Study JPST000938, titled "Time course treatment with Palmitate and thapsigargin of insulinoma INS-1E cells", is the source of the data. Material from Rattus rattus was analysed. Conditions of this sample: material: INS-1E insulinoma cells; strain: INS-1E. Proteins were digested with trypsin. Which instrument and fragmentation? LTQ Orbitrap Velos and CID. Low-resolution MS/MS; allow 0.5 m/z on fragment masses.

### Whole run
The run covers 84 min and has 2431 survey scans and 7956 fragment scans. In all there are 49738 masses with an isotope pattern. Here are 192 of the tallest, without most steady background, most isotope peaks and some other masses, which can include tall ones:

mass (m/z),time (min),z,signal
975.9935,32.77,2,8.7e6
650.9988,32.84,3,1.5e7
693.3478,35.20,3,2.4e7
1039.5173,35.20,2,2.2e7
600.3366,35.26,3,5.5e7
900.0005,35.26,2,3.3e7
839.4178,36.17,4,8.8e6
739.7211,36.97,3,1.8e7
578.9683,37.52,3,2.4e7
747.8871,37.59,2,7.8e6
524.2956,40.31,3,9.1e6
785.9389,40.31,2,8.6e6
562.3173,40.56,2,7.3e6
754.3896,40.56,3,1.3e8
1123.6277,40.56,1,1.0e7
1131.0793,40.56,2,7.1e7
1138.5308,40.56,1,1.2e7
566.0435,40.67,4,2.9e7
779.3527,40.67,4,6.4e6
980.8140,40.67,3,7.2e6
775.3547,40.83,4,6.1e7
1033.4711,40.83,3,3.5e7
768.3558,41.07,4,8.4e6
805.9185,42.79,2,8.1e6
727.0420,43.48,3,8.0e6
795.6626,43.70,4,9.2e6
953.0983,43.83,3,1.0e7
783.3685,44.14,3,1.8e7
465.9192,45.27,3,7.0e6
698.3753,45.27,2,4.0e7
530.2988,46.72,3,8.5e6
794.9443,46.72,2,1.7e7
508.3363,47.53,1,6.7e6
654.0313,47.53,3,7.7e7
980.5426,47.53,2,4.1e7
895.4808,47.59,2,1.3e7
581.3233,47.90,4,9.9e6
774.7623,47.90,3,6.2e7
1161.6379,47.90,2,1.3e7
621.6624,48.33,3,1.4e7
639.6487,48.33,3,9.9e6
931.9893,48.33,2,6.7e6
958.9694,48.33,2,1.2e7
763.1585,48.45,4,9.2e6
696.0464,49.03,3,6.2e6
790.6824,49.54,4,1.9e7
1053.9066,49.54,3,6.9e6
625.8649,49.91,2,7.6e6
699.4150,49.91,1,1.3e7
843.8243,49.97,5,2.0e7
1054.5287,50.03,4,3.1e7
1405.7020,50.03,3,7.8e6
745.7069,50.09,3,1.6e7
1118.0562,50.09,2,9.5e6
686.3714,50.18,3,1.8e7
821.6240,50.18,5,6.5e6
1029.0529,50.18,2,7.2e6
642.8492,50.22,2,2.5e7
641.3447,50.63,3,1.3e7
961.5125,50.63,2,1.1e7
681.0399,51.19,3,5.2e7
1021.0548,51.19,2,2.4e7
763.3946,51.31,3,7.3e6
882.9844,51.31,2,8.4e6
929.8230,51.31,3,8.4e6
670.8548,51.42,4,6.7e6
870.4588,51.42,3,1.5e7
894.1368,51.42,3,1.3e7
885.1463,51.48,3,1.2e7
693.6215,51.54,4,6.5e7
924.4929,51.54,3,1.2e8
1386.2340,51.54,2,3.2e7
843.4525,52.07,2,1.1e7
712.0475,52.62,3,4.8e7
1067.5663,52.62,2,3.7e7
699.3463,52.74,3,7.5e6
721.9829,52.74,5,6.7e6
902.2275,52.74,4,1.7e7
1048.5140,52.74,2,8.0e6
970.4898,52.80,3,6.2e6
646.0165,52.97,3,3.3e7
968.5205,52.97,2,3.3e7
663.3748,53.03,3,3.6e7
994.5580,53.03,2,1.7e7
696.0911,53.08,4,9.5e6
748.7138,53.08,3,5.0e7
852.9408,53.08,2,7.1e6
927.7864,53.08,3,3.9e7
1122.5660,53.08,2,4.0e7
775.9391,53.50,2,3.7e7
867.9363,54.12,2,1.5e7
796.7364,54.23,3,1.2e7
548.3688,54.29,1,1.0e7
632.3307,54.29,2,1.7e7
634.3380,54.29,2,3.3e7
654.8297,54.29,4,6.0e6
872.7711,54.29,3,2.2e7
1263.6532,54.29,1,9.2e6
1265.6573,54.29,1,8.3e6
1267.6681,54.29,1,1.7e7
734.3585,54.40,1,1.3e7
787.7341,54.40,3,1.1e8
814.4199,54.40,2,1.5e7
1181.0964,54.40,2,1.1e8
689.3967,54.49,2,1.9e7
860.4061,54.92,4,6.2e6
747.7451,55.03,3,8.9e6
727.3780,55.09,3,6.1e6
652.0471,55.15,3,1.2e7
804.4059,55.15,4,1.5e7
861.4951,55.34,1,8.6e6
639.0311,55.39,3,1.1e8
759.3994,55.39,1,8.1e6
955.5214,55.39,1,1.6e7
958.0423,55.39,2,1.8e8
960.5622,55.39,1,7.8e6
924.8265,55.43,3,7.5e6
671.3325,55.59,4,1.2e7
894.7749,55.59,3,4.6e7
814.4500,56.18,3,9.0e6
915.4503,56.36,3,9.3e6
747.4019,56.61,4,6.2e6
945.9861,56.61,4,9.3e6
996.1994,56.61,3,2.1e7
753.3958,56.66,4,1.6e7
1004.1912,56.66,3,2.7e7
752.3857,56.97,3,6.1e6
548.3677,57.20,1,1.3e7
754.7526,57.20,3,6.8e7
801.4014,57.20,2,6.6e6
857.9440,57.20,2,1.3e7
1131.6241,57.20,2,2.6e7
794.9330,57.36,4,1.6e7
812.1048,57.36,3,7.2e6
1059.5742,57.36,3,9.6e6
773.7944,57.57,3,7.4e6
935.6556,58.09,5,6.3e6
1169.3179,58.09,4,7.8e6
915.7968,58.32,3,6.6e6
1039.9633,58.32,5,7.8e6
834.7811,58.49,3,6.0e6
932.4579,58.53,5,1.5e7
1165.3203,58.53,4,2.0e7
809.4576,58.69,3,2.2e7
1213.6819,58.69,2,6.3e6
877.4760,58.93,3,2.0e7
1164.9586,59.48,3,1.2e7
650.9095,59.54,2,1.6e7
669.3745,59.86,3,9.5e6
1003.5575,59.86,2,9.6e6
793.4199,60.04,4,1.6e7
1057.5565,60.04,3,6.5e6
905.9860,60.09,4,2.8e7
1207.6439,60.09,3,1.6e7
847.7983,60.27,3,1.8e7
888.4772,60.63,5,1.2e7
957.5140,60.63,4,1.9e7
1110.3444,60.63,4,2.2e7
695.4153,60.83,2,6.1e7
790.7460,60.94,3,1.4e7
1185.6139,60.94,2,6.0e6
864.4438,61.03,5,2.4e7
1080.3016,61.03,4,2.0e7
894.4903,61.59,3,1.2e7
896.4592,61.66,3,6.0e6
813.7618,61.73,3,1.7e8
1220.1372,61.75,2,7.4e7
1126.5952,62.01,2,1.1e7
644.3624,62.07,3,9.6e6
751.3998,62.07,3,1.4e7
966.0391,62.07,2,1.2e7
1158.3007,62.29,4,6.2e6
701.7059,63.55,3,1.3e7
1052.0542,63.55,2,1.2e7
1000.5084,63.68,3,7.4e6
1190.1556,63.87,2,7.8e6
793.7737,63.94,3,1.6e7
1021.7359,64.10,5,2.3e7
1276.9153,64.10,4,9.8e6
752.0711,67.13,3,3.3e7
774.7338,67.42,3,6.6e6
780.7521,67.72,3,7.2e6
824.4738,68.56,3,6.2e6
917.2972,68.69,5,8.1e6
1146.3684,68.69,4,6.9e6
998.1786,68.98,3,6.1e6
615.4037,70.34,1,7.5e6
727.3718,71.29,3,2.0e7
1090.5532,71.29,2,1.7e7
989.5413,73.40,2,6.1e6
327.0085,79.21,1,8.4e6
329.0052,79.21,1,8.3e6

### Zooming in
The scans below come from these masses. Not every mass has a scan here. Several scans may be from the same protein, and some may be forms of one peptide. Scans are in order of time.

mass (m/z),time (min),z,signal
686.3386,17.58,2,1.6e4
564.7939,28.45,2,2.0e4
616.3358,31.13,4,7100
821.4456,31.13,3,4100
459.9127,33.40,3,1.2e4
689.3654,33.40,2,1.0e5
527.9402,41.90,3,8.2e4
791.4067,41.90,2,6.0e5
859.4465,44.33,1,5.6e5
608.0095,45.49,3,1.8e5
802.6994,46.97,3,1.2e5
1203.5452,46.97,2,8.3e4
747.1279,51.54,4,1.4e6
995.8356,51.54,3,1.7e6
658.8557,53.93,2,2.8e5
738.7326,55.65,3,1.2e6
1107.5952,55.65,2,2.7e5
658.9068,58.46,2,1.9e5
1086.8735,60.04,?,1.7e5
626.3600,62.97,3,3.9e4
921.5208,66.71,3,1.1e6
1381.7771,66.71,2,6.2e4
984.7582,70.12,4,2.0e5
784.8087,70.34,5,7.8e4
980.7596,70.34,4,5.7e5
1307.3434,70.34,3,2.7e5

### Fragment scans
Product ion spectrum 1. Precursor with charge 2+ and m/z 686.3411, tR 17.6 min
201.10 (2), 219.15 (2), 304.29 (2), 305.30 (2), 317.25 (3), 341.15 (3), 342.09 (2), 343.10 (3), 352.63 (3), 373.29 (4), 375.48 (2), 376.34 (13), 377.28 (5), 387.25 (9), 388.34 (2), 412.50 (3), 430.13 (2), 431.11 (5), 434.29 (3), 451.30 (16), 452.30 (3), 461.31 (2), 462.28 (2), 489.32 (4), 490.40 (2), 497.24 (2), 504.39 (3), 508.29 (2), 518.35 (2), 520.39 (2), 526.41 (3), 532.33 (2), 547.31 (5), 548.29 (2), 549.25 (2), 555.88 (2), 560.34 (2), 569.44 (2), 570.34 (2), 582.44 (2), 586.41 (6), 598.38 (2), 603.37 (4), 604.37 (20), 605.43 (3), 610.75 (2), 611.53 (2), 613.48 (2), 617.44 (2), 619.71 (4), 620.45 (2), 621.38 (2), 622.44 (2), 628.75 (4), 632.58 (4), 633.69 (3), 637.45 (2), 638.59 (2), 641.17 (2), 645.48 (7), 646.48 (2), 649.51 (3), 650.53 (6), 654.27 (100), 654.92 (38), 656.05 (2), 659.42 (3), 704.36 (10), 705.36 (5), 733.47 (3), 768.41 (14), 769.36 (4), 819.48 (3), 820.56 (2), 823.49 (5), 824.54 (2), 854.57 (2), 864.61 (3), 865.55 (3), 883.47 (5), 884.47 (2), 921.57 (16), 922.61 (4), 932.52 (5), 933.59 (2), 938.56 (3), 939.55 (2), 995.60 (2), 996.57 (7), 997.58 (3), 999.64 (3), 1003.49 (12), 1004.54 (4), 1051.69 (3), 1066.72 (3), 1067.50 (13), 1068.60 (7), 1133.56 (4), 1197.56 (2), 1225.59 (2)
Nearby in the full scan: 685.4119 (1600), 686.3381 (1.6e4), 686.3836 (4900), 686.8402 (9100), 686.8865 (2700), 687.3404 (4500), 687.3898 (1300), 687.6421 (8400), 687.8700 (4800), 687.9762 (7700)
Peptide candidates:
#1 (+304.21)-ALDTTDM(+15.99)ER, secure
Fragment assignments:
- b3, 604.37
- y3, 451.30
- b6, 921.57
- y6, 768.41
- b1, 376.34
- y8, 996.57
- b3-18, 586.41
- y7, 883.47
- b6 M+1, 922.61
- y6 M+1, 769.36
- b2, 489.32
- b3 M+1, 605.43
- y3 M+1, 452.30
- y3-17, 434.29
- y8 M+1, 997.58
- y4-17, 549.25
- y2, 304.29
- y7 M+1, 884.47

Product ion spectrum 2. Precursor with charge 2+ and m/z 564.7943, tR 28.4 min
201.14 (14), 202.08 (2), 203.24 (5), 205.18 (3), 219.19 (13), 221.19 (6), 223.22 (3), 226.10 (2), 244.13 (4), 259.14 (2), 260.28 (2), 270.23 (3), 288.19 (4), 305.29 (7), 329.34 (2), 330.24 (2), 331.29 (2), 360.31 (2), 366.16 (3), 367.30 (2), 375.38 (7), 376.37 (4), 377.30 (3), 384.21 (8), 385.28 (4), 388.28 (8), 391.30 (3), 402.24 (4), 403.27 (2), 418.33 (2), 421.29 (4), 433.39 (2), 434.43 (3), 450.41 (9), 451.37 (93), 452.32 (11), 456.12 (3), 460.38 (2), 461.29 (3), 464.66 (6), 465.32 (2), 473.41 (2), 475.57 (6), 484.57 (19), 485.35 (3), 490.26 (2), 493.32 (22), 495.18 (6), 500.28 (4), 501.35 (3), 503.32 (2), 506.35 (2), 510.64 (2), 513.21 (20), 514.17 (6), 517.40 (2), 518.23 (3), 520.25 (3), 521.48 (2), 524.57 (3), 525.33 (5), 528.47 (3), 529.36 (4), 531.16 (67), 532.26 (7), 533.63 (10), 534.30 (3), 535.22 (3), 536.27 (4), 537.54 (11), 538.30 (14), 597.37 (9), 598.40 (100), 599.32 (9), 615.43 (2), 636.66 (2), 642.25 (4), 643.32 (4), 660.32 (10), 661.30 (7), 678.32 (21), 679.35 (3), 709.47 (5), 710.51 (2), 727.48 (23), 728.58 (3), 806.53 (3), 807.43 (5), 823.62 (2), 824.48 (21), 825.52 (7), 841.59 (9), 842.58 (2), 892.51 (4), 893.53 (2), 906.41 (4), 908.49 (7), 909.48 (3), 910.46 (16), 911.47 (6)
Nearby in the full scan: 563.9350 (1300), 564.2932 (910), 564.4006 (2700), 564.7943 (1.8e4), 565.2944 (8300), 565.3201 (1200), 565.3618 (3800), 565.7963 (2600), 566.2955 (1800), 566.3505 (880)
Peptide candidates:
#1 (+42.01)-TGSNEFK(+304.21), secure
Fragment assignments:
- y2, 598.40
- y1, 451.37
- b5, 531.16
- y3, 727.48
- y6^2, 493.32
- y4-17, 824.48
- b6, 678.32
- b5-18, 513.21
- y5-18, 910.46
- b2, 201.14
- y1 M+1, 452.32
- b6-18, 660.32
- y2 M+1, 599.32
- y4, 841.59
- b4-18, 384.21
- b5 M+1, 532.26
- y4-17 M+1, 825.52
- y3-18, 709.47
- b3, 288.19
- b4, 402.24
- b6 M+1, 679.35
- b3-18, 270.23
- y3 M+1, 728.58
- y1-18, 433.39
- y4 M+1, 842.58

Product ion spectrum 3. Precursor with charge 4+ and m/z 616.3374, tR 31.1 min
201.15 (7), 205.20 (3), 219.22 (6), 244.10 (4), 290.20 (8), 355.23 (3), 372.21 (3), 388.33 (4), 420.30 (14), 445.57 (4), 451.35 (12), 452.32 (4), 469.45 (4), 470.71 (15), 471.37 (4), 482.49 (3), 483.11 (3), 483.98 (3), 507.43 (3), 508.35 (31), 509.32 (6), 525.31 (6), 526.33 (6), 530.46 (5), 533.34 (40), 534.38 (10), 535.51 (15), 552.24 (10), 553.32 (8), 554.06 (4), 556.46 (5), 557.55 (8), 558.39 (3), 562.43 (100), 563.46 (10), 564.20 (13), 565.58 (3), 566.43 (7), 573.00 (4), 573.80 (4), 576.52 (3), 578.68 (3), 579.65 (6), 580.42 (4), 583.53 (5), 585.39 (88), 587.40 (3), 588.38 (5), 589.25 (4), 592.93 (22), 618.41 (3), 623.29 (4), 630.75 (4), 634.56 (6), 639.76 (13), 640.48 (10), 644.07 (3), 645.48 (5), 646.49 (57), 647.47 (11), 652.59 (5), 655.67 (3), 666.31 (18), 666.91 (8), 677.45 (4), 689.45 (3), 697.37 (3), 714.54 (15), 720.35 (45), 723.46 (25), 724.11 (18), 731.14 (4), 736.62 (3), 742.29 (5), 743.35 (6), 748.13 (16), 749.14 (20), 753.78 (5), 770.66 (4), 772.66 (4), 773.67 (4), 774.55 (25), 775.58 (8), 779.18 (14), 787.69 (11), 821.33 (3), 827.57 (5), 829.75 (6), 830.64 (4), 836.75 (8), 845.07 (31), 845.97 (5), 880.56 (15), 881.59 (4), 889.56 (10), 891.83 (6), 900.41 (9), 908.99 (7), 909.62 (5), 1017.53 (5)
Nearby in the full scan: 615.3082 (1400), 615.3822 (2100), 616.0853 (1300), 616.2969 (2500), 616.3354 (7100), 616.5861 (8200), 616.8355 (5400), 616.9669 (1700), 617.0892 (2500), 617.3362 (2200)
Peptide candidates:
#1 (+304.21)-DLIQDQNM(+15.99)DEK(+304.21)GK(+304.21), secure
Fragment assignments:
- b3, 646.49
- b2, 533.34
- y9^2, 845.07
- y2, 508.35
- y7^2, 723.46
- b4, 774.55
- y5^2, 592.93
- y6^2, 666.31
- y7-18^2, 714.54
- y4^2, 535.51
- b1, 420.30
- b8^2, 639.76
- y1, 451.35
- y8^2, 787.69
- b3 M+1, 647.47
- b2 M+1, 534.38
- b5, 889.56
- b7-18^2, 557.55
- b4 M+1, 775.58
- y10^2, 908.99
- b6, 1017.53
- y1 M+1, 452.32
- a3, 618.41

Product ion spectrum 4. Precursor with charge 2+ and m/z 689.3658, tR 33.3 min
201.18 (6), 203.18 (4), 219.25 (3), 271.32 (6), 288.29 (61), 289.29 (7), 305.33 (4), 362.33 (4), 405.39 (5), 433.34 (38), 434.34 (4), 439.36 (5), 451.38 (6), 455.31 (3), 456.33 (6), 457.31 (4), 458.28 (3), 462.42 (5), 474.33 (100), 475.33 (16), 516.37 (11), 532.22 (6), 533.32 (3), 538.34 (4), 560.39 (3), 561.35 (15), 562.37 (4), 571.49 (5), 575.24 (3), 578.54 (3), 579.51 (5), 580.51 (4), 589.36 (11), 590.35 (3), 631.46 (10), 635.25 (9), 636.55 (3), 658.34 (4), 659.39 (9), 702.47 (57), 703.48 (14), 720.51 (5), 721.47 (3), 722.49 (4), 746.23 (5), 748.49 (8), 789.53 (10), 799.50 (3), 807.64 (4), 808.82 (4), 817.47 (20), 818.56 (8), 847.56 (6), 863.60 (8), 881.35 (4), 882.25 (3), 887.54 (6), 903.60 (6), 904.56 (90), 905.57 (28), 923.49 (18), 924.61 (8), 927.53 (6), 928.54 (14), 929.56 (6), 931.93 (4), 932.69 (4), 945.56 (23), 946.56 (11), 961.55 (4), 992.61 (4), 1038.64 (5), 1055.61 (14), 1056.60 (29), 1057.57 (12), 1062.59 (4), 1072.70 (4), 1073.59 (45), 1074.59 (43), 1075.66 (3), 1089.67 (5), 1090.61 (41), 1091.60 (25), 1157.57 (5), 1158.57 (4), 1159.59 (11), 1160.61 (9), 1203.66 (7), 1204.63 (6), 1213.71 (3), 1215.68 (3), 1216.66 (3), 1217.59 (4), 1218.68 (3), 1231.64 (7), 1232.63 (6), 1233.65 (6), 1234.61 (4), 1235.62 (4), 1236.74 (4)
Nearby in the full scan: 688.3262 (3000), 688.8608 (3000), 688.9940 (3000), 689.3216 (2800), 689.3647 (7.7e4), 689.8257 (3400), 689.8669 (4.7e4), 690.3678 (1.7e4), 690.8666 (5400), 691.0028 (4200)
Peptide candidates:
#1 (+304.21)-QQDLDGELR, secure
Fragment assignments:
- y4, 474.33
- b5, 904.56
- y2, 288.29
- y6, 702.47
- b7-17, 1073.59
- b7, 1090.61
- b1, 433.34
- b5 M+1, 905.57
- b7 M+1, 1091.60
- y8, 945.56
- y7, 817.47
- y4 M+1, 475.33
- b2, 561.35
- y8-17, 928.54
- y6 M+1, 703.48
- y8 M+1, 946.56
- y5, 589.36
- b4, 789.53
- b3-17, 659.39
- y7 M+1, 818.56
- b8, 1203.66
- y8-17 M+1, 929.56
- b8 M+1, 1204.63
- y8-18, 927.53
- b5-17, 887.54
- y4-18, 456.33
- y2-17, 271.32
- a1, 405.39
- b1 M+1, 434.34
- b6, 961.55
- b2 M+1, 562.37
- b3-18, 658.34
- a7, 1062.59
- y5 M+1, 590.35
- y7-18, 799.50

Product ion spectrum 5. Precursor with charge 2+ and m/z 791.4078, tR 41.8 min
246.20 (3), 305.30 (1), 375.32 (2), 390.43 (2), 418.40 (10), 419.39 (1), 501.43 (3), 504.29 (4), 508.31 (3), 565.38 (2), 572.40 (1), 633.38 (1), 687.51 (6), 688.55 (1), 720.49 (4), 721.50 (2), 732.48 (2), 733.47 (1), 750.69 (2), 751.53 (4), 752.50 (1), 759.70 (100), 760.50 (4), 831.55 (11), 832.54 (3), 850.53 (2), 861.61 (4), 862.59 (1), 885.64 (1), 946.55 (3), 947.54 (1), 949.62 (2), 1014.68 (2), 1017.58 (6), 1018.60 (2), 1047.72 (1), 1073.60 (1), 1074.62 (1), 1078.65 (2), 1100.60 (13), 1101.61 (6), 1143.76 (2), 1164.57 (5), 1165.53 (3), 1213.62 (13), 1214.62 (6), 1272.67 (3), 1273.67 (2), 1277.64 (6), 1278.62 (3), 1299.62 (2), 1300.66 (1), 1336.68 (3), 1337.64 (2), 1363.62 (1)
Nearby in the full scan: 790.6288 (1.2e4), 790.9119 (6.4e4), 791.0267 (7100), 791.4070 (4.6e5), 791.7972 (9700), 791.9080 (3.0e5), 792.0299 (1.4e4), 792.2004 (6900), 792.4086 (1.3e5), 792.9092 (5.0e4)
Peptide candidates:
#1 (+304.21)-LM(+15.99)ADVVEEEAR, secure
Fragment assignments:
- y7, 831.55
- b1, 418.40
- y9, 1017.58
- y10, 1164.57
- b4, 751.53
- y4, 504.29
- y8, 946.55
- y2, 246.20
- y10 M+1, 1165.53
- b9, 1336.68
- y9 M+1, 1018.60
- y6, 732.48
- b6, 949.62
- b5, 850.53
- b7, 1078.65
- b9 M+1, 1337.64
- y3, 375.32
- y8 M+1, 947.54
- b1 M+1, 419.39
- b4 M+1, 752.50

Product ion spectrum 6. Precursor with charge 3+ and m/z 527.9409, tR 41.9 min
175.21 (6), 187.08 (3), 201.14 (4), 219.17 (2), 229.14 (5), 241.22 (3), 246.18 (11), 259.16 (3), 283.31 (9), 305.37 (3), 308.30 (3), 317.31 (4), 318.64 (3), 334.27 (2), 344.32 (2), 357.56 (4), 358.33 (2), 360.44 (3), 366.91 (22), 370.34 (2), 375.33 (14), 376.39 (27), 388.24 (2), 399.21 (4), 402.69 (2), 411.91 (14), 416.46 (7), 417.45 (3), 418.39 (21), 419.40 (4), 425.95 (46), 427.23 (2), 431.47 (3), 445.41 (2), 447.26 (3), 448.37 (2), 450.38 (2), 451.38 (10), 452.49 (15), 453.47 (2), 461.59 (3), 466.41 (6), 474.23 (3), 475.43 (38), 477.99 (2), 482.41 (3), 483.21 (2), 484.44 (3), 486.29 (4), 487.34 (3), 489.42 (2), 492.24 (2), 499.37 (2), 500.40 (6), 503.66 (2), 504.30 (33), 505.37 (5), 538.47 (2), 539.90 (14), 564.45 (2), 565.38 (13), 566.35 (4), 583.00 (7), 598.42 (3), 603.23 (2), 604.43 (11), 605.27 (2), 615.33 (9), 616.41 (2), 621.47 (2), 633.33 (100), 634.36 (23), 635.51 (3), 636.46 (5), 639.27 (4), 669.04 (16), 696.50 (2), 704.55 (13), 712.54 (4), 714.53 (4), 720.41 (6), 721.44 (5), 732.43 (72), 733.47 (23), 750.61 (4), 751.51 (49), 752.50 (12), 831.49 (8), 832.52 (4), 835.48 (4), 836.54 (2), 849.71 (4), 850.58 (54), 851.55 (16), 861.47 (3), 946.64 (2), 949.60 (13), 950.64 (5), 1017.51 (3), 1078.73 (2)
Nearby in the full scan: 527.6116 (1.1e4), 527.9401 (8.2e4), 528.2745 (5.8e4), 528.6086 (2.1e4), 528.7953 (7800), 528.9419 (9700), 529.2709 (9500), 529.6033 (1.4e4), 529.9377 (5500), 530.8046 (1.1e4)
Same neutral mass as scan 5, in a different charge state and at about the same time. Recurring here: scan 5's b6, b7, y2, y3, y4, y6, y7 and y9.
Peptide candidates:
#1 (+304.21)-LM(+15.99)ADVVEEEAR, secure
Fragment assignments:
- y5, 633.33
- y6, 732.43
- b5, 850.58
- b4, 751.51
- b5^2, 425.95
- b6^2, 475.43
- y4, 504.30
- b4^2, 376.39
- y5 M+1, 634.36
- y6^2, 366.91
- b1, 418.39
- b9^2, 669.04
- b5 M+1, 851.55
- b7^2, 539.90
- y3, 375.33
- b2, 565.38
- b6, 949.60
- b10^2, 704.55
- b4 M+1, 752.50
- b8^2, 604.43
- y2, 246.18
- b2^2, 283.31
- y5-18, 615.33
- y7, 831.49
- y1, 175.21
- b3, 636.46
- y4 M+1, 505.37
- b6 M+1, 950.64
- y5^2, 317.31
- y4-18, 486.29
- b1 M+1, 419.40
- b2 M+1, 566.35
- y9, 1017.51
- y5-18 M+1, 616.41
- b7, 1078.73

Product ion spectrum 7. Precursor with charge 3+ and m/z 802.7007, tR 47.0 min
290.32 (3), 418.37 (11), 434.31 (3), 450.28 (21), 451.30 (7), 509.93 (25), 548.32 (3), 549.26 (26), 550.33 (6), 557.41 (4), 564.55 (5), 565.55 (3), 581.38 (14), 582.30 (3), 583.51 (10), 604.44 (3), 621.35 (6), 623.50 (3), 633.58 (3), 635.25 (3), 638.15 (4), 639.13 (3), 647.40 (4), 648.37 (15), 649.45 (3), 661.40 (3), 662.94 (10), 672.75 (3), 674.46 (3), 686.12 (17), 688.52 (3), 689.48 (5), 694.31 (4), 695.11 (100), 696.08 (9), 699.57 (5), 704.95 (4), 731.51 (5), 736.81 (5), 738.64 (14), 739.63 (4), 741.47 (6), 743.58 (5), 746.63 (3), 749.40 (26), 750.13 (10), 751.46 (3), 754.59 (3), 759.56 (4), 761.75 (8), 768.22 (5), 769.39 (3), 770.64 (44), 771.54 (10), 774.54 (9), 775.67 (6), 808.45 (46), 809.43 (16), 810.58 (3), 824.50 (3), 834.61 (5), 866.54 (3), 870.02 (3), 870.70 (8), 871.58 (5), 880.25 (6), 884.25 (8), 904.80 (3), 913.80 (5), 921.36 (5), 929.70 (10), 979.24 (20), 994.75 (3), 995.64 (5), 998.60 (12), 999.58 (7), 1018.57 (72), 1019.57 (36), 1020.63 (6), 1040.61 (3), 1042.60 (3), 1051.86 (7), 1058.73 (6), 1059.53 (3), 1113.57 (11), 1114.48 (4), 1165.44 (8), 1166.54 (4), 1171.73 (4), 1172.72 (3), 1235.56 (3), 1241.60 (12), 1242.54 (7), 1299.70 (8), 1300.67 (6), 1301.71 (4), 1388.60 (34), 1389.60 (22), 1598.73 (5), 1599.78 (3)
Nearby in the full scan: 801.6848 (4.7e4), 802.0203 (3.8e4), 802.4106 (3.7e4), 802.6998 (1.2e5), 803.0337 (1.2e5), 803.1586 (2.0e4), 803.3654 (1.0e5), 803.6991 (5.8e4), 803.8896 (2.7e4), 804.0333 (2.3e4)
Peptide candidates:
#1 (+304.21)-LYC(+57.02)EQDQM(+15.99)PIC(+57.02)VVC(+57.02)DR, secure
Fragment assignments:
- b8^2, 695.11
- y8, 1018.57
- y6, 808.45
- y8 M+1, 1019.57
- b8, 1388.60
- y4, 549.26
- y8^2, 509.93
- b8 M+1, 1389.60
- y3, 450.28
- b13^2, 979.24
- b8-18^2, 686.12
- y6 M+1, 809.43
- y5, 648.37
- b2, 581.38
- b7, 1241.60
- b5, 998.60
- b1, 418.37
- b6, 1113.57
- b12^2, 929.70
- y9^2, 583.51
- y9, 1165.44
- y3 M+1, 451.30
- b5 M+1, 999.58
- b7 M+1, 1242.54
- y4 M+1, 550.33
- b3, 741.47
- b10, 1598.73
- y11^2, 704.95
- y9 M+1, 1166.54
- b6 M+1, 1114.48
- y10^2, 647.40
- b2 M+1, 582.30
- b10 M+1, 1599.78
- y2, 290.32
- y5 M+1, 649.45

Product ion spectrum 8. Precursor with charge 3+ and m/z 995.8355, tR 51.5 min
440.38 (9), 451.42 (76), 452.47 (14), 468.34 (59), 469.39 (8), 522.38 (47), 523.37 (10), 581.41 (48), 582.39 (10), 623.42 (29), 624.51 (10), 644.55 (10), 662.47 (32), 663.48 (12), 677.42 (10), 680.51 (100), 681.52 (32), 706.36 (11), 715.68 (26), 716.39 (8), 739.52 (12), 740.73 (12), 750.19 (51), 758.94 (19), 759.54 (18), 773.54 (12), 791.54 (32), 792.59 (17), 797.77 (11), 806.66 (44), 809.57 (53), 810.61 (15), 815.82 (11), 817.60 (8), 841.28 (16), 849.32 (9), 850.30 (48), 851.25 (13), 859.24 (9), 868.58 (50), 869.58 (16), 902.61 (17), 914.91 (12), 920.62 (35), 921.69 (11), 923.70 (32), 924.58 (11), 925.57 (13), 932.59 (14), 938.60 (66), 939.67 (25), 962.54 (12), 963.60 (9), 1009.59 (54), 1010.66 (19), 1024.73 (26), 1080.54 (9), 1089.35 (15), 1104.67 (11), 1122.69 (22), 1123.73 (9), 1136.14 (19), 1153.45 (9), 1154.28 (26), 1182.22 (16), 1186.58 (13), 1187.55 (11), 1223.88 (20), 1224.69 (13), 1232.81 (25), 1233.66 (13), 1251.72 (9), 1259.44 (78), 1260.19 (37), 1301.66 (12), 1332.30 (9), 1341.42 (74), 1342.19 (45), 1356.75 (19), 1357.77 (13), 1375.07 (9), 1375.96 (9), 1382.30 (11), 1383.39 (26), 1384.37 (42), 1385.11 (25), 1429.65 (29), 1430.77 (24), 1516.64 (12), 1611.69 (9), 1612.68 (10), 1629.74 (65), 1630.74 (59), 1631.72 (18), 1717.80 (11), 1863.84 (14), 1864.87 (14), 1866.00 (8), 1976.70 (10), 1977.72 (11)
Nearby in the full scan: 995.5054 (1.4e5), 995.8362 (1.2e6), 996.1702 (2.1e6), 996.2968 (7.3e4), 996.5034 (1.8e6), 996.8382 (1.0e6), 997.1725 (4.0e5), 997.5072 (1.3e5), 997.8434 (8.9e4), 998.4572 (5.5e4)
Peptide candidates:
#1 (+304.21)-YIGTEGGGM(+15.99)DQSISFLAEEGTAK(+304.21), secure
Fragment assignments:
- y4, 680.51
- y22^2 or b22-18^2, 1259.44
- y1, 451.42
- y6, 938.60
- b13, 1629.74
- b1, 468.34
- b13 M+1, 1630.74
- y7, 1009.59
- y5, 809.57
- b12-18^2, 750.19
- b5, 868.58
- b2, 581.41
- y2, 522.38
- b13-18^2, 806.66
- b15-18^2, 923.70
- y4 M+1, 681.52
- y4-18, 662.47
- y5-18, 791.54
- y3, 623.42
- b11, 1429.65
- b17^2, 1024.73
- b11^2, 715.68
- b21^2, 1232.81
- y6 M+1, 939.67
- b11 M+1, 1430.77
- y8, 1122.69
- b21-18^2, 1223.88
- b12^2, 758.94
- y10, 1356.75
- y7 M+1, 1010.66
- y5-18 M+1, 792.59
- b5 M+1, 869.58
- b20^2, 1182.22
- b18^2, 1089.35
- y5 M+1, 810.61
- b15, 1863.84
- b15^2, 932.59
- y1 M+1, 452.47
- b15 M+1, 1864.87
- b9, 1186.58
- y10 M+1, 1357.77
- b6, 925.57
- b4, 739.52
- b10, 1301.66
- b9 M+1, 1187.55
- y8-18, 1104.67
- b11-18^2, 706.36
- y2 M+1, 523.37
- y3 M+1, 624.51
- b2 M+1, 582.39
- a1, 440.38
- b14^2, 859.24
- y8 M+1, 1123.73
- y9-18, 1251.72
- b1 M+1, 469.39

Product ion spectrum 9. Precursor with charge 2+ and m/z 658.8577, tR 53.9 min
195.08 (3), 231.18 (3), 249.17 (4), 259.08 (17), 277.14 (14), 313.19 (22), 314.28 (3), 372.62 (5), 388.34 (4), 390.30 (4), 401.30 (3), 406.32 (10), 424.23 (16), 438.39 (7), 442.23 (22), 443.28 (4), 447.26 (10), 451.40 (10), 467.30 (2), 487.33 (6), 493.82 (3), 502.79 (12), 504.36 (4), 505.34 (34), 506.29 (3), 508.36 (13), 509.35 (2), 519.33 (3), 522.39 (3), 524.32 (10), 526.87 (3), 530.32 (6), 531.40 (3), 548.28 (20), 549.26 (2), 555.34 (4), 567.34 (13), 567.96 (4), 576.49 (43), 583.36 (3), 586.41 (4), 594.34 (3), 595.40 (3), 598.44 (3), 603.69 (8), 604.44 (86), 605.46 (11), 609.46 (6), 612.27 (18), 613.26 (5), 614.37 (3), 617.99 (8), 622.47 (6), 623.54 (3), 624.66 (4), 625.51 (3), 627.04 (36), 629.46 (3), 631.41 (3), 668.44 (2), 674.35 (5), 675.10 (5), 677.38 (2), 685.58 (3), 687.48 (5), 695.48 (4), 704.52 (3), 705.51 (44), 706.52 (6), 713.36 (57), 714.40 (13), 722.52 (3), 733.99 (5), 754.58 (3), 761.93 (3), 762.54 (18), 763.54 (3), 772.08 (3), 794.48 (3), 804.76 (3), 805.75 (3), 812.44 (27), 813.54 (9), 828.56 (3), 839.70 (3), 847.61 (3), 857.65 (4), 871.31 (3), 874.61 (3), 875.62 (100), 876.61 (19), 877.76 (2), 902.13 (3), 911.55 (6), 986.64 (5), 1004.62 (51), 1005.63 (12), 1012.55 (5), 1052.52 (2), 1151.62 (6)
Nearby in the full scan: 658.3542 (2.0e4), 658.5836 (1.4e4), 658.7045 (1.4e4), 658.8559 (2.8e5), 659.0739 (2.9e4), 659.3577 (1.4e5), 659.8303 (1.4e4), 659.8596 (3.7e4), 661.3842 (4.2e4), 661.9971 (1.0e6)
Peptide candidates:
#1 (+304.21)-TVVTGIEM(+15.99)F, secure
Fragment assignments:
- b6, 875.62
- b3, 604.44
- y6, 713.36
- b7, 1004.62
- b4, 705.51
- a3, 576.49
- b2, 505.34
- y7, 812.44
- y2, 313.19
- y3, 442.23
- b6 M+1, 876.61
- y5, 612.27
- b5, 762.54
- y3-18, 424.23
- y6 M+1, 714.40
- b7 M+1, 1005.63
- b3 M+1, 605.46
- b1, 406.32
- y7 M+1, 813.54
- b2-18, 487.33
- b8, 1151.62
- y8, 911.55
- b4 M+1, 706.52
- y5 M+1, 613.26
- b4-18, 687.48
- b7-18, 986.64
- b6-18, 857.65
- y4, 555.34
- b3-18, 586.41
- y3 M+1, 443.28
- a6, 847.61
- b2 M+1, 506.29
- y5-18, 594.34
- b5 M+1, 763.54
- y7-18, 794.48

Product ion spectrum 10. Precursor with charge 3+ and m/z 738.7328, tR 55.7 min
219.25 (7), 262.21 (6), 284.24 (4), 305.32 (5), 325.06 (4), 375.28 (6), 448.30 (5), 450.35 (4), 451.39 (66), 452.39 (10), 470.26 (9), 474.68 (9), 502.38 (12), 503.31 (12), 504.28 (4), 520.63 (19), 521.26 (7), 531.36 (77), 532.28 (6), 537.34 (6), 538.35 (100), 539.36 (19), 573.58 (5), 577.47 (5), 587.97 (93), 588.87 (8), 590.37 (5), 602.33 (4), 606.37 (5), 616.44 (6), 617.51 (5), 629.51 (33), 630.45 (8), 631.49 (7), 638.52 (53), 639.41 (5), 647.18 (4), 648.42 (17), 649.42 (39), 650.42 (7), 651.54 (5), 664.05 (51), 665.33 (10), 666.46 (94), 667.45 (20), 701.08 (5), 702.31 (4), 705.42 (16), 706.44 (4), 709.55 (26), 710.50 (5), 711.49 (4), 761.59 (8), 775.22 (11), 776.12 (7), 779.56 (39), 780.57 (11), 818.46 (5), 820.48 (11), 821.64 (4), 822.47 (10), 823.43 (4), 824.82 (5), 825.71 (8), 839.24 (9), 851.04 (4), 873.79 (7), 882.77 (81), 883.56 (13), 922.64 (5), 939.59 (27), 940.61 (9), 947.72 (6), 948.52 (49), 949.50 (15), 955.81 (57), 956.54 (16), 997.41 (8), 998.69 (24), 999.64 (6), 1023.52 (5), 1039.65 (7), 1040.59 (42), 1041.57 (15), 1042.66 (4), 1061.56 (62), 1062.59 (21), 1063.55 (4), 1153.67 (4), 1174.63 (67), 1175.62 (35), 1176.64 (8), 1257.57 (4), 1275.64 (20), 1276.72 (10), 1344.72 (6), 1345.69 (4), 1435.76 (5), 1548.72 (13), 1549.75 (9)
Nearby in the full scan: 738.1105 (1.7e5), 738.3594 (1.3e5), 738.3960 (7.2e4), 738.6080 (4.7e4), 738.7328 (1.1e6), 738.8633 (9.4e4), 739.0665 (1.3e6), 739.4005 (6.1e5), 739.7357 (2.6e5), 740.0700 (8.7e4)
Peptide candidates:
#1 (+304.21)-GEDVDQLITC(+57.02)IQSK(+304.21), secure
Fragment assignments:
- y2, 538.35
- y3, 666.46
- b8^2, 587.97
- b13^2, 882.77
- b7^2, 531.36
- b8, 1174.63
- y1, 451.39
- b7, 1061.56
- b9^2, 638.52
- b6, 948.52
- y6, 1040.59
- y3-17, 649.42
- y4, 779.56
- b8 M+1, 1175.62
- b9-18^2, 629.51
- y5, 939.59
- b10-18^2, 709.55
- b7 M+1, 1062.59
- b9, 1275.64
- y3 M+1, 667.45
- y2 M+1, 539.36
- y3-18, 648.42
- b4, 705.42
- b6 M+1, 949.50
- y6 M+1, 1041.57
- b11, 1548.72
- b5, 820.48
- b11^2, 775.22
- y4 M+1, 780.57
- y1 M+1, 452.39
- b9 M+1, 1276.72
- y5 M+1, 940.61
- b11 M+1, 1549.75
- y5^2, 470.26
- b12^2, 839.24
- y4-18, 761.59
- y3-17 M+1, 650.42
- b3, 606.37
- b10, 1435.76
- y7^2, 577.47
- y7, 1153.67
- b4 M+1, 706.44
- b5 M+1, 821.64

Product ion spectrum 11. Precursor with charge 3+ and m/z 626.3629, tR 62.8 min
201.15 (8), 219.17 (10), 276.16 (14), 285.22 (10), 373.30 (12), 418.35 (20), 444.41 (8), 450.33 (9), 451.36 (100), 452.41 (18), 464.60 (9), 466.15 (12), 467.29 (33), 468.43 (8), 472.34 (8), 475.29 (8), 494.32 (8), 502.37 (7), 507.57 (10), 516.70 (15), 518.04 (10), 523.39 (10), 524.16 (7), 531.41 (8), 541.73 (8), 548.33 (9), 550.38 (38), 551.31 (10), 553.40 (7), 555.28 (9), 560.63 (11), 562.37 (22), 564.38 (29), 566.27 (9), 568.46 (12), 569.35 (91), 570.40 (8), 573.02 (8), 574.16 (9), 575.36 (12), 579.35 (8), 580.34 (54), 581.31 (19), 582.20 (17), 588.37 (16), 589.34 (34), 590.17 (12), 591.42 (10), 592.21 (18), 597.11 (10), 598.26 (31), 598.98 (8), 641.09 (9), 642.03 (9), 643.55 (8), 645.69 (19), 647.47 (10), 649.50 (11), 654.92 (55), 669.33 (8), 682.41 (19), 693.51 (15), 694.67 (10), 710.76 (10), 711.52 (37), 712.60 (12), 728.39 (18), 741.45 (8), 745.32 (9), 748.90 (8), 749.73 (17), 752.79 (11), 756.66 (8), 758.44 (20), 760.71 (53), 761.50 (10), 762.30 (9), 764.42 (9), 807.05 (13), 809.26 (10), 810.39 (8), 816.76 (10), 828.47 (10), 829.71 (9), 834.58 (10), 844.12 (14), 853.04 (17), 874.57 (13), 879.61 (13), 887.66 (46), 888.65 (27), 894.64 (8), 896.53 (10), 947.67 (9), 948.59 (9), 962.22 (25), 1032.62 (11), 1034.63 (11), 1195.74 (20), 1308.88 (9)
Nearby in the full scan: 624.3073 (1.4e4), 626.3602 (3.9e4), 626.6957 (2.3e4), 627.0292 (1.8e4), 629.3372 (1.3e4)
Peptide candidates:
#1 (+304.21)-LLDAVDTYIPVPTR, probable
Fragment assignments:
- y5, 569.35
- b9^2, 654.92
- b8-18^2, 589.34
- b8^2, 598.26
- b1, 418.35
- b8, 1195.74
- y6, 682.41
- y2, 276.16
- y3, 373.30
- b7, 1032.62
- b9, 1308.88
- y5 M+1, 570.40
- y4, 472.34

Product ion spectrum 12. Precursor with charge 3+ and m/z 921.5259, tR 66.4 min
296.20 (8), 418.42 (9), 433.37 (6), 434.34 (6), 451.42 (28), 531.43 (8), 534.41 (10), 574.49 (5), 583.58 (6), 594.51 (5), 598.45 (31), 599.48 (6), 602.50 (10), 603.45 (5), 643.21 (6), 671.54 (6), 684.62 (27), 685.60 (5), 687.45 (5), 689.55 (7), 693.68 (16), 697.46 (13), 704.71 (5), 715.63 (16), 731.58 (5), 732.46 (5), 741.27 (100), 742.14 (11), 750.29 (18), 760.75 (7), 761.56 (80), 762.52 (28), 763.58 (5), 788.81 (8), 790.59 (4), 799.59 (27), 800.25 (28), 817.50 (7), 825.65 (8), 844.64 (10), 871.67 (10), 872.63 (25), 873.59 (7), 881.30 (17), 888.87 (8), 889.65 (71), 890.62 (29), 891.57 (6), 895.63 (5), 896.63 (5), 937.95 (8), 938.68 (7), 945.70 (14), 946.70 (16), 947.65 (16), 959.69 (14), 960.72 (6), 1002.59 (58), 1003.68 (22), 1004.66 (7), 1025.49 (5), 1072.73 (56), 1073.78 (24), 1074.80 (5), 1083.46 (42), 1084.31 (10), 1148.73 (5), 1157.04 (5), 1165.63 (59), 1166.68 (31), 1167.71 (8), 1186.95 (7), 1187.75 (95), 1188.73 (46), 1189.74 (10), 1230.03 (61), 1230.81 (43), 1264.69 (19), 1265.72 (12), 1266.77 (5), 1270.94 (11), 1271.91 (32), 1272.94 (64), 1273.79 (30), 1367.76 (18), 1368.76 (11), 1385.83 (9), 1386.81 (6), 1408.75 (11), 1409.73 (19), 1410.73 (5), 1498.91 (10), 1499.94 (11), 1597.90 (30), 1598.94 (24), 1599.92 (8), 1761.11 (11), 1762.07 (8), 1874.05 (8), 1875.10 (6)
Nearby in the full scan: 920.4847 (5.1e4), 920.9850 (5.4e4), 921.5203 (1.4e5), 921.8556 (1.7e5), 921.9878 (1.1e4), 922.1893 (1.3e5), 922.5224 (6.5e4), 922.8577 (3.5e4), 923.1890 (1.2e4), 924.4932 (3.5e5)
Peptide candidates:
#1 (+304.21)-LLAIEDIDPTLVYIQYM(+15.99)K(+304.21), probable
Fragment assignments:
- b11-18^2, 741.27
- b8, 1187.75
- y3, 761.56
- y4, 889.65
- y6, 1165.63
- y5, 1002.59
- b7, 1072.73
- b8 M+1, 1188.73
- b16^2, 1083.46
- y2, 598.45
- y6 M+1, 1166.68
- b12, 1597.90
- y4 M+1, 890.62
- y1, 451.42
- y3 M+1, 762.52
- b12^2, 799.59
- b10-18^2, 684.62
- b7 M+1, 1073.78
- b12 M+1, 1598.94
- y5 M+1, 1003.68
- y7, 1264.69
- b11^2, 750.29
- b10-18, 1367.76
- b13^2, 881.30
- b10^2, 693.68
- b4, 715.63
- b6, 959.69
- b4-18, 697.46
- y7 M+1, 1265.72
- b10-18 M+1, 1368.76
- b11 M+1, 1499.94
- b13, 1761.11
- b3, 602.50
- b11, 1498.91
- b5, 844.64
- b1, 418.42
- b10, 1385.83
- y10^2, 788.81
- b13 M+1, 1762.07
- b2, 531.43
- b14, 1874.05
- y8^2, 689.55
- b10 M+1, 1386.81
- b14 M+1, 1875.10
- y2 M+1, 599.48
- y1-18, 433.37
- b6 M+1, 960.72
- y6^2, 583.58
- y6-17, 1148.73
- a3, 574.49
- b3 M+1, 603.45
- b12-18^2, 790.59

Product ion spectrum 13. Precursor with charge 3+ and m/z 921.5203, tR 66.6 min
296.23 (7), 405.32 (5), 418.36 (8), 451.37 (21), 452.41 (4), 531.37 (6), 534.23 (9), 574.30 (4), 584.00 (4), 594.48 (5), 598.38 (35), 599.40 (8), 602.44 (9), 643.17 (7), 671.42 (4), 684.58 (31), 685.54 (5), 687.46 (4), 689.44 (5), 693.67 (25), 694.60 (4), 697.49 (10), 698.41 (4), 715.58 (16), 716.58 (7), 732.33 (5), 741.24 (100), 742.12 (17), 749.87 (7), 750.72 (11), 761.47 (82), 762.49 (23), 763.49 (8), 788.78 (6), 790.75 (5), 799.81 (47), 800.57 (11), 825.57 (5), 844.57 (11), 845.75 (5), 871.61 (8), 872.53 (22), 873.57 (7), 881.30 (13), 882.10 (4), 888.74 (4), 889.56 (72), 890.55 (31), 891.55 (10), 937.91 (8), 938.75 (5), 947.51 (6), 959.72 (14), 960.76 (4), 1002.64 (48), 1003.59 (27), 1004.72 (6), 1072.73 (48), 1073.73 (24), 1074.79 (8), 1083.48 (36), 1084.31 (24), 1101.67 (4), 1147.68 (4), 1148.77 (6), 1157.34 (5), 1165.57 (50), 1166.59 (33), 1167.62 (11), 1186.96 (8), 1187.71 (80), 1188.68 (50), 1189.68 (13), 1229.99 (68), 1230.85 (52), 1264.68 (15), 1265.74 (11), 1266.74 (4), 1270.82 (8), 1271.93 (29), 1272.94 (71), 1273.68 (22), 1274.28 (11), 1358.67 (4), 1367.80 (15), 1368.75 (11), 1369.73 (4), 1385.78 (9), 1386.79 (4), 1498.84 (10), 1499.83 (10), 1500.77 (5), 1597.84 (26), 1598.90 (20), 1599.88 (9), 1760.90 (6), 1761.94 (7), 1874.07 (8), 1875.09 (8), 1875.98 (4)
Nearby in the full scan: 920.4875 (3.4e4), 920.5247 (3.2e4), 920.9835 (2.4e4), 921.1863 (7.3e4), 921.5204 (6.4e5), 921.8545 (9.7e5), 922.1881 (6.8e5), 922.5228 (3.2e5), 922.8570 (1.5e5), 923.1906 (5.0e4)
The same precursor as scan 12 and at about the same time. Recurring here: scan 12's y1, y2, y3, y4, y5, y6, y7 and y8^2.
Peptide candidates:
#1 (+304.21)-LLAIEDIDPTLVYIQYM(+15.99)K(+304.21), secure
Fragment assignments:
- b11-18^2, 741.24
- y3, 761.47
- b8, 1187.71
- y4, 889.56
- b8 M+1, 1188.68
- y6, 1165.57
- b7, 1072.73
- y5, 1002.64
- b12^2, 799.81
- b16^2, 1083.48
- y2, 598.38
- y6 M+1, 1166.59
- y4 M+1, 890.55
- b10-18^2, 684.58
- y5 M+1, 1003.59
- b12, 1597.84
- b10^2, 693.67
- b7 M+1, 1073.73
- y3 M+1, 762.49
- y1, 451.37
- b12 M+1, 1598.90
- b4, 715.58
- y7, 1264.68
- b10-18, 1367.80
- b6, 959.72
- b13^2, 881.30
- b10-18 M+1, 1368.75
- y7 M+1, 1265.74
- b5, 844.57
- b11 M+1, 1499.83
- b11, 1498.84
- b4-18, 697.49
- b3, 602.44
- b10, 1385.78
- b14^2, 937.91
- y2 M+1, 599.40
- b14, 1874.07
- b14 M+1, 1875.09
- b1, 418.36
- b11^2, 749.87
- b13 M+1, 1761.94
- b4 M+1, 716.58
- b13, 1760.90
- b2, 531.37
- y8^2, 689.44
- b5 M+1, 845.75
- b10 M+1, 1386.79
- y1 M+1, 452.41
- b4-18 M+1, 698.41
- b6 M+1, 960.76

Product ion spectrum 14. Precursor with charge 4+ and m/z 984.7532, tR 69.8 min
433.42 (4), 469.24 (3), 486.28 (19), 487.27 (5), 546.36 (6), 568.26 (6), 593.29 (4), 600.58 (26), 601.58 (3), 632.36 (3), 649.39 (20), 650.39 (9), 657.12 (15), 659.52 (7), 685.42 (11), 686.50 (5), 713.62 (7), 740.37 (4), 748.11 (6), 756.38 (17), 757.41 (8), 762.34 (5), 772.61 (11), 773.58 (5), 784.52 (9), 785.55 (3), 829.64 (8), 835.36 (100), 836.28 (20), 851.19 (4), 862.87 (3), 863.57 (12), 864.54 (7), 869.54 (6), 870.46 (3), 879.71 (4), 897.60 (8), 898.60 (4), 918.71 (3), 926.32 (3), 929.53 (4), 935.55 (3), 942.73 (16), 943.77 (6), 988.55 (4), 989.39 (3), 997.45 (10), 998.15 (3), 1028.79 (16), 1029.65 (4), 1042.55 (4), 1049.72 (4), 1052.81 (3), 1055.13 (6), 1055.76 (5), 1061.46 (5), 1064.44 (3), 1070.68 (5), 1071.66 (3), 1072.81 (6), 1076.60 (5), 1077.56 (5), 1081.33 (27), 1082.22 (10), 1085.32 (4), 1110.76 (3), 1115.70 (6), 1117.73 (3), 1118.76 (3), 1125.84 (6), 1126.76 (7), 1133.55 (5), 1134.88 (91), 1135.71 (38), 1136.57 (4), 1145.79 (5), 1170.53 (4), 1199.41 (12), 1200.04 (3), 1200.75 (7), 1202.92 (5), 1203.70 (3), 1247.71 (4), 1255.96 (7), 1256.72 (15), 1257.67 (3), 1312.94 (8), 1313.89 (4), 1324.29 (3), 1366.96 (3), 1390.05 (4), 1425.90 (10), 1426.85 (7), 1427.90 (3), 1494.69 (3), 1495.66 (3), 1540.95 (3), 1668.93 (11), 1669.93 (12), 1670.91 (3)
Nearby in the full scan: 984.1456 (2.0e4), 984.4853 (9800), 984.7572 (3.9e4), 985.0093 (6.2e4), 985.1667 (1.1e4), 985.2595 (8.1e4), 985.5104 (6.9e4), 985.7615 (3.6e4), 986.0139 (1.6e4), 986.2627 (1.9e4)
Peptide candidates: none found

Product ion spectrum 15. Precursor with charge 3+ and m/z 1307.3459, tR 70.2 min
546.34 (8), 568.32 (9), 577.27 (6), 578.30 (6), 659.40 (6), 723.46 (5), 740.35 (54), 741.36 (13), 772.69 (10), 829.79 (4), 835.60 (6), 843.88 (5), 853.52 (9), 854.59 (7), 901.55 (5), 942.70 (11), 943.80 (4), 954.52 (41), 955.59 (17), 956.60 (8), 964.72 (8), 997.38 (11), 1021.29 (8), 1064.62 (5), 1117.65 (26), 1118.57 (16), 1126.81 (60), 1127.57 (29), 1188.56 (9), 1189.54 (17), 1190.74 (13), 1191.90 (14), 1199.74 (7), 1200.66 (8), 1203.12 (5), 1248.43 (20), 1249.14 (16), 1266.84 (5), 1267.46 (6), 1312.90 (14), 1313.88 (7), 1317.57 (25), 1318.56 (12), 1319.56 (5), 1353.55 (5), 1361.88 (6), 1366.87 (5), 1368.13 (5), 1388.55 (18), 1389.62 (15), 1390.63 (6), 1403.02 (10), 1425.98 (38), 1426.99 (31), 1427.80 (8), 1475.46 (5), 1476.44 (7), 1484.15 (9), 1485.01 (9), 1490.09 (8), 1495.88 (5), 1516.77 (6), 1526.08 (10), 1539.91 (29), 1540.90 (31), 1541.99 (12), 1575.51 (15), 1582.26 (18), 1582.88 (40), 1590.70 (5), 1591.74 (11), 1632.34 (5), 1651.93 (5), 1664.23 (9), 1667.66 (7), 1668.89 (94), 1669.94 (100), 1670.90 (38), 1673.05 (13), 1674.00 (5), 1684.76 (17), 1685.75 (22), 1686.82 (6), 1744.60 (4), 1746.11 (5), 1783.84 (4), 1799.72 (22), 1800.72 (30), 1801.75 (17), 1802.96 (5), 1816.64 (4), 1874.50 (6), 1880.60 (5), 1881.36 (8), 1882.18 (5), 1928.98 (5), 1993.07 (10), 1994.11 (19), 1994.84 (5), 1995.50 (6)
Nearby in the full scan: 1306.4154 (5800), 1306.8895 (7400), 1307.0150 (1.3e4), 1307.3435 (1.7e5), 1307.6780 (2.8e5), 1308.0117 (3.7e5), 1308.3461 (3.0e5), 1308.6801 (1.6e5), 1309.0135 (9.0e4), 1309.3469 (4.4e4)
Peptide candidates:
#1 (+304.21)-QILLGIQELLNEPNIQDPAQAEAYTIYC(+57.02)QNR, secure
Fragment assignments:
- b12 M+1, 1669.94
- b12, 1668.89
- y19^2, 1126.81
- y5, 740.35
- y7, 954.52
- b10 or y24^2, 1425.98
- b11 M+1, 1540.90
- y15 M+1, 1800.72
- b11, 1539.91
- y8 or y19-18^2, 1117.65
- y10, 1317.57
- y15, 1799.72
- y14 M+1, 1685.75
- y21^2, 1248.43
- y11, 1388.55
- y7 M+1, 955.59
- y14, 1684.76
- y11 M+1, 1389.62
- b9, 1312.90
- y5 M+1, 741.36
- y10 M+1, 1318.56
- b6, 942.70
- b15^2, 997.38
- b15, 1993.07
- b4, 772.69
- y9, 1188.56
- y6, 853.52
- b24^2, 1484.15
- y16^2, 964.72
- b2, 546.34
- y17^2, 1021.29
- b9 M+1, 1313.88
- b8, 1199.74
- y14-17, 1667.66
- b3, 659.40
- y4, 577.27
- y12, 1516.77
- b22^2, 1366.87
- b20^2, 1266.84
- b12-17, 1651.93
- b6 M+1, 943.80
- b29^2, 1816.64
- y30^2, 1744.60

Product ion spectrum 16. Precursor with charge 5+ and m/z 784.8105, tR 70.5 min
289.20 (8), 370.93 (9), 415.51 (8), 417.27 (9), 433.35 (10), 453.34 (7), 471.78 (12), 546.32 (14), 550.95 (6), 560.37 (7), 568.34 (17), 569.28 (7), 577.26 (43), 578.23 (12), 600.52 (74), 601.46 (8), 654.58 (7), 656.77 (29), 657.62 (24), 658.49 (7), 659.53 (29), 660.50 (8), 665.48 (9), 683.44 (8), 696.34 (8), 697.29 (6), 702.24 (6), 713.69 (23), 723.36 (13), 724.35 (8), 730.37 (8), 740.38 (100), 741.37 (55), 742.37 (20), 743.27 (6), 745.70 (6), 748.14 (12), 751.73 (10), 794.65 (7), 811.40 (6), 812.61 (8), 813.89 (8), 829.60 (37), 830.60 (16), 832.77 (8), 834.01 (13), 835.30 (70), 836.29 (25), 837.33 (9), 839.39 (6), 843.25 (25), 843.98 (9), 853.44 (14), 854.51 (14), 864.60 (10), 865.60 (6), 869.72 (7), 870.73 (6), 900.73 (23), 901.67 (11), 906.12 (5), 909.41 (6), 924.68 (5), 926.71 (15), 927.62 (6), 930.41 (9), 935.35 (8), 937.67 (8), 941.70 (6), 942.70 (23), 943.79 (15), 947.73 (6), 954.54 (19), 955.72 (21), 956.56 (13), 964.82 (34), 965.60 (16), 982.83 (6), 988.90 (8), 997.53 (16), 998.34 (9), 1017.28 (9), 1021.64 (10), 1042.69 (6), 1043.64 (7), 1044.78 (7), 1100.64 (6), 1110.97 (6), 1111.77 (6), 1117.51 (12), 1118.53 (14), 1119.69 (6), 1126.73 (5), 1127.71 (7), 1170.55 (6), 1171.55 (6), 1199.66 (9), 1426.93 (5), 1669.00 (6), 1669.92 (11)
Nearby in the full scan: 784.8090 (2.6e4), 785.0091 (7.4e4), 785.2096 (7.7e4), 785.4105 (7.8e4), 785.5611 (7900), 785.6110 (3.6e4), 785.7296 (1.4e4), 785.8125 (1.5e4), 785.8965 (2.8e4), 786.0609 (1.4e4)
Same neutral mass as scan 15, in a different charge state and at about the same time. Shared peaks include scan 15's b12, b15^2, y4, y5, y6, y7, y16^2 and y19^2.
Peptide candidates:
#1 (+304.21)-QILLGIQELLNEPNIQDPAQAEAYTIYC(+57.02)QNR, secure
Fragment assignments:
- y5, 740.38
- b8^2, 600.52
- b12^2 or y6-18, 835.30
- y5 M+1, 741.37
- y4, 577.26
- b5, 829.60
- y16^2, 964.82
- b3, 659.53
- y14^2, 843.25
- b10^2, 713.69
- b6, 942.70
- y15^2, 900.73
- y16-18^2, 955.72
- y7, 954.54
- b5 M+1, 830.60
- b15^2, 997.53
- b6 M+1, 943.79
- b2, 546.32
- y6, 853.44
- y5-17, 723.36
- y4 M+1, 578.23
- y8, 1117.51
- b1, 433.35
- b8, 1199.66
- y5^2, 370.93
- y3, 417.27
- y5-17 M+1, 724.35
- y2, 289.20
- b3 M+1, 660.50
- b5-17, 812.61
- y4-17, 560.37
- b12, 1669.00
- y8-17, 1100.64
- y9-17, 1171.55
- y9-18, 1170.55
- b6-18, 924.68
- y19^2, 1126.73

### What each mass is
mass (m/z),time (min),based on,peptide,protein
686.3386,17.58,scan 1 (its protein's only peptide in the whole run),(+304.21)-ALDTTDM(+15.99)ER,Supt6h (rests on one peptide)
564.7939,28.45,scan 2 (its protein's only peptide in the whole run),(+42.01)-TGSNEFK(+304.21),Aa2-050 (Q7TP72) (rests on one peptide)
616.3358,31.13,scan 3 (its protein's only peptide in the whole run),(+304.21)-DLIQDQNM(+15.99)DEK(+304.21)GK(+304.21),Pnn (rests on one peptide)
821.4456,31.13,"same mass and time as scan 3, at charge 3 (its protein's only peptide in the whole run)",(+304.21)-DLIQDQNM(+15.99)DEK(+304.21)GK(+304.21),Pnn (rests on one peptide)
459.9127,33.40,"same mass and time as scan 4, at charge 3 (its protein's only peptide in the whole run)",(+304.21)-QQDLDGELR,Cdc5l (rests on one peptide)
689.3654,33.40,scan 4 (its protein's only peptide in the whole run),(+304.21)-QQDLDGELR,Cdc5l (rests on one peptide)
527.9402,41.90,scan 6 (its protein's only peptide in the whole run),(+304.21)-LM(+15.99)ADVVEEEAR,Dcp1a (rests on one peptide)
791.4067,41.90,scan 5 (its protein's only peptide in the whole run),(+304.21)-LM(+15.99)ADVVEEEAR,Dcp1a (rests on one peptide)
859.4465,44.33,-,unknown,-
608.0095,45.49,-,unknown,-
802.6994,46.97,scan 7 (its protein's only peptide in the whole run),(+304.21)-LYC(+57.02)EQDQM(+15.99)PIC(+57.02)VVC(+57.02)DR,Trim27 (rests on one peptide)
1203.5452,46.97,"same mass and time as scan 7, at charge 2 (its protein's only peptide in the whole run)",(+304.21)-LYC(+57.02)EQDQM(+15.99)PIC(+57.02)VVC(+57.02)DR,Trim27 (rests on one peptide)
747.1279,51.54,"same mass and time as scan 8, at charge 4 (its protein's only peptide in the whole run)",(+304.21)-YIGTEGGGM(+15.99)DQSISFLAEEGTAK(+304.21),Galk2 (rests on one peptide)
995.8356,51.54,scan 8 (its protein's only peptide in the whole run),(+304.21)-YIGTEGGGM(+15.99)DQSISFLAEEGTAK(+304.21),Galk2 (rests on one peptide)
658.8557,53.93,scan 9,(+304.21)-TVVTGIEM(+15.99)F,Tufm
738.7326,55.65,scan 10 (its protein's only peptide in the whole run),(+304.21)-GEDVDQLITC(+57.02)IQSK(+304.21),Pdxdc1 (rests on one peptide)
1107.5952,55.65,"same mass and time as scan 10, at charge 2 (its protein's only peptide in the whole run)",(+304.21)-GEDVDQLITC(+57.02)IQSK(+304.21),Pdxdc1 (rests on one peptide)
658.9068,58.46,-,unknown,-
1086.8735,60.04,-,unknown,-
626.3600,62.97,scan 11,(+304.21)-LLDAVDTYIPVPTR,Tufm
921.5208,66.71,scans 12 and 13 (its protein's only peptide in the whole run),(+304.21)-LLAIEDIDPTLVYIQYM(+15.99)K(+304.21),Cstf3 (rests on one peptide)
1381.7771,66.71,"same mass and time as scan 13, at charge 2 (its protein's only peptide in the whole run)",(+304.21)-LLAIEDIDPTLVYIQYM(+15.99)K(+304.21),Cstf3 (rests on one peptide)
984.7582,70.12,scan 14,unknown,-
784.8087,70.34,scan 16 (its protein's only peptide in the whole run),(+304.21)-QILLGIQELLNEPNIQDPAQAEAYTIYC(+57.02)QNR,Ube2i (rests on one peptide)
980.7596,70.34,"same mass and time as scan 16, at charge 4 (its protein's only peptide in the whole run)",(+304.21)-QILLGIQELLNEPNIQDPAQAEAYTIYC(+57.02)QNR,Ube2i (rests on one peptide)
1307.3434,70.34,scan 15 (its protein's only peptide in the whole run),(+304.21)-QILLGIQELLNEPNIQDPAQAEAYTIYC(+57.02)QNR,Ube2i (rests on one peptide)

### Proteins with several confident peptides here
- Scans 9 and 11: 2 peptides of Elongation factor Tu, mitochondrial (Tufm, P85834, Rattus norvegicus). These scans cover residues 239-252 and 301-309 of its 452 residues.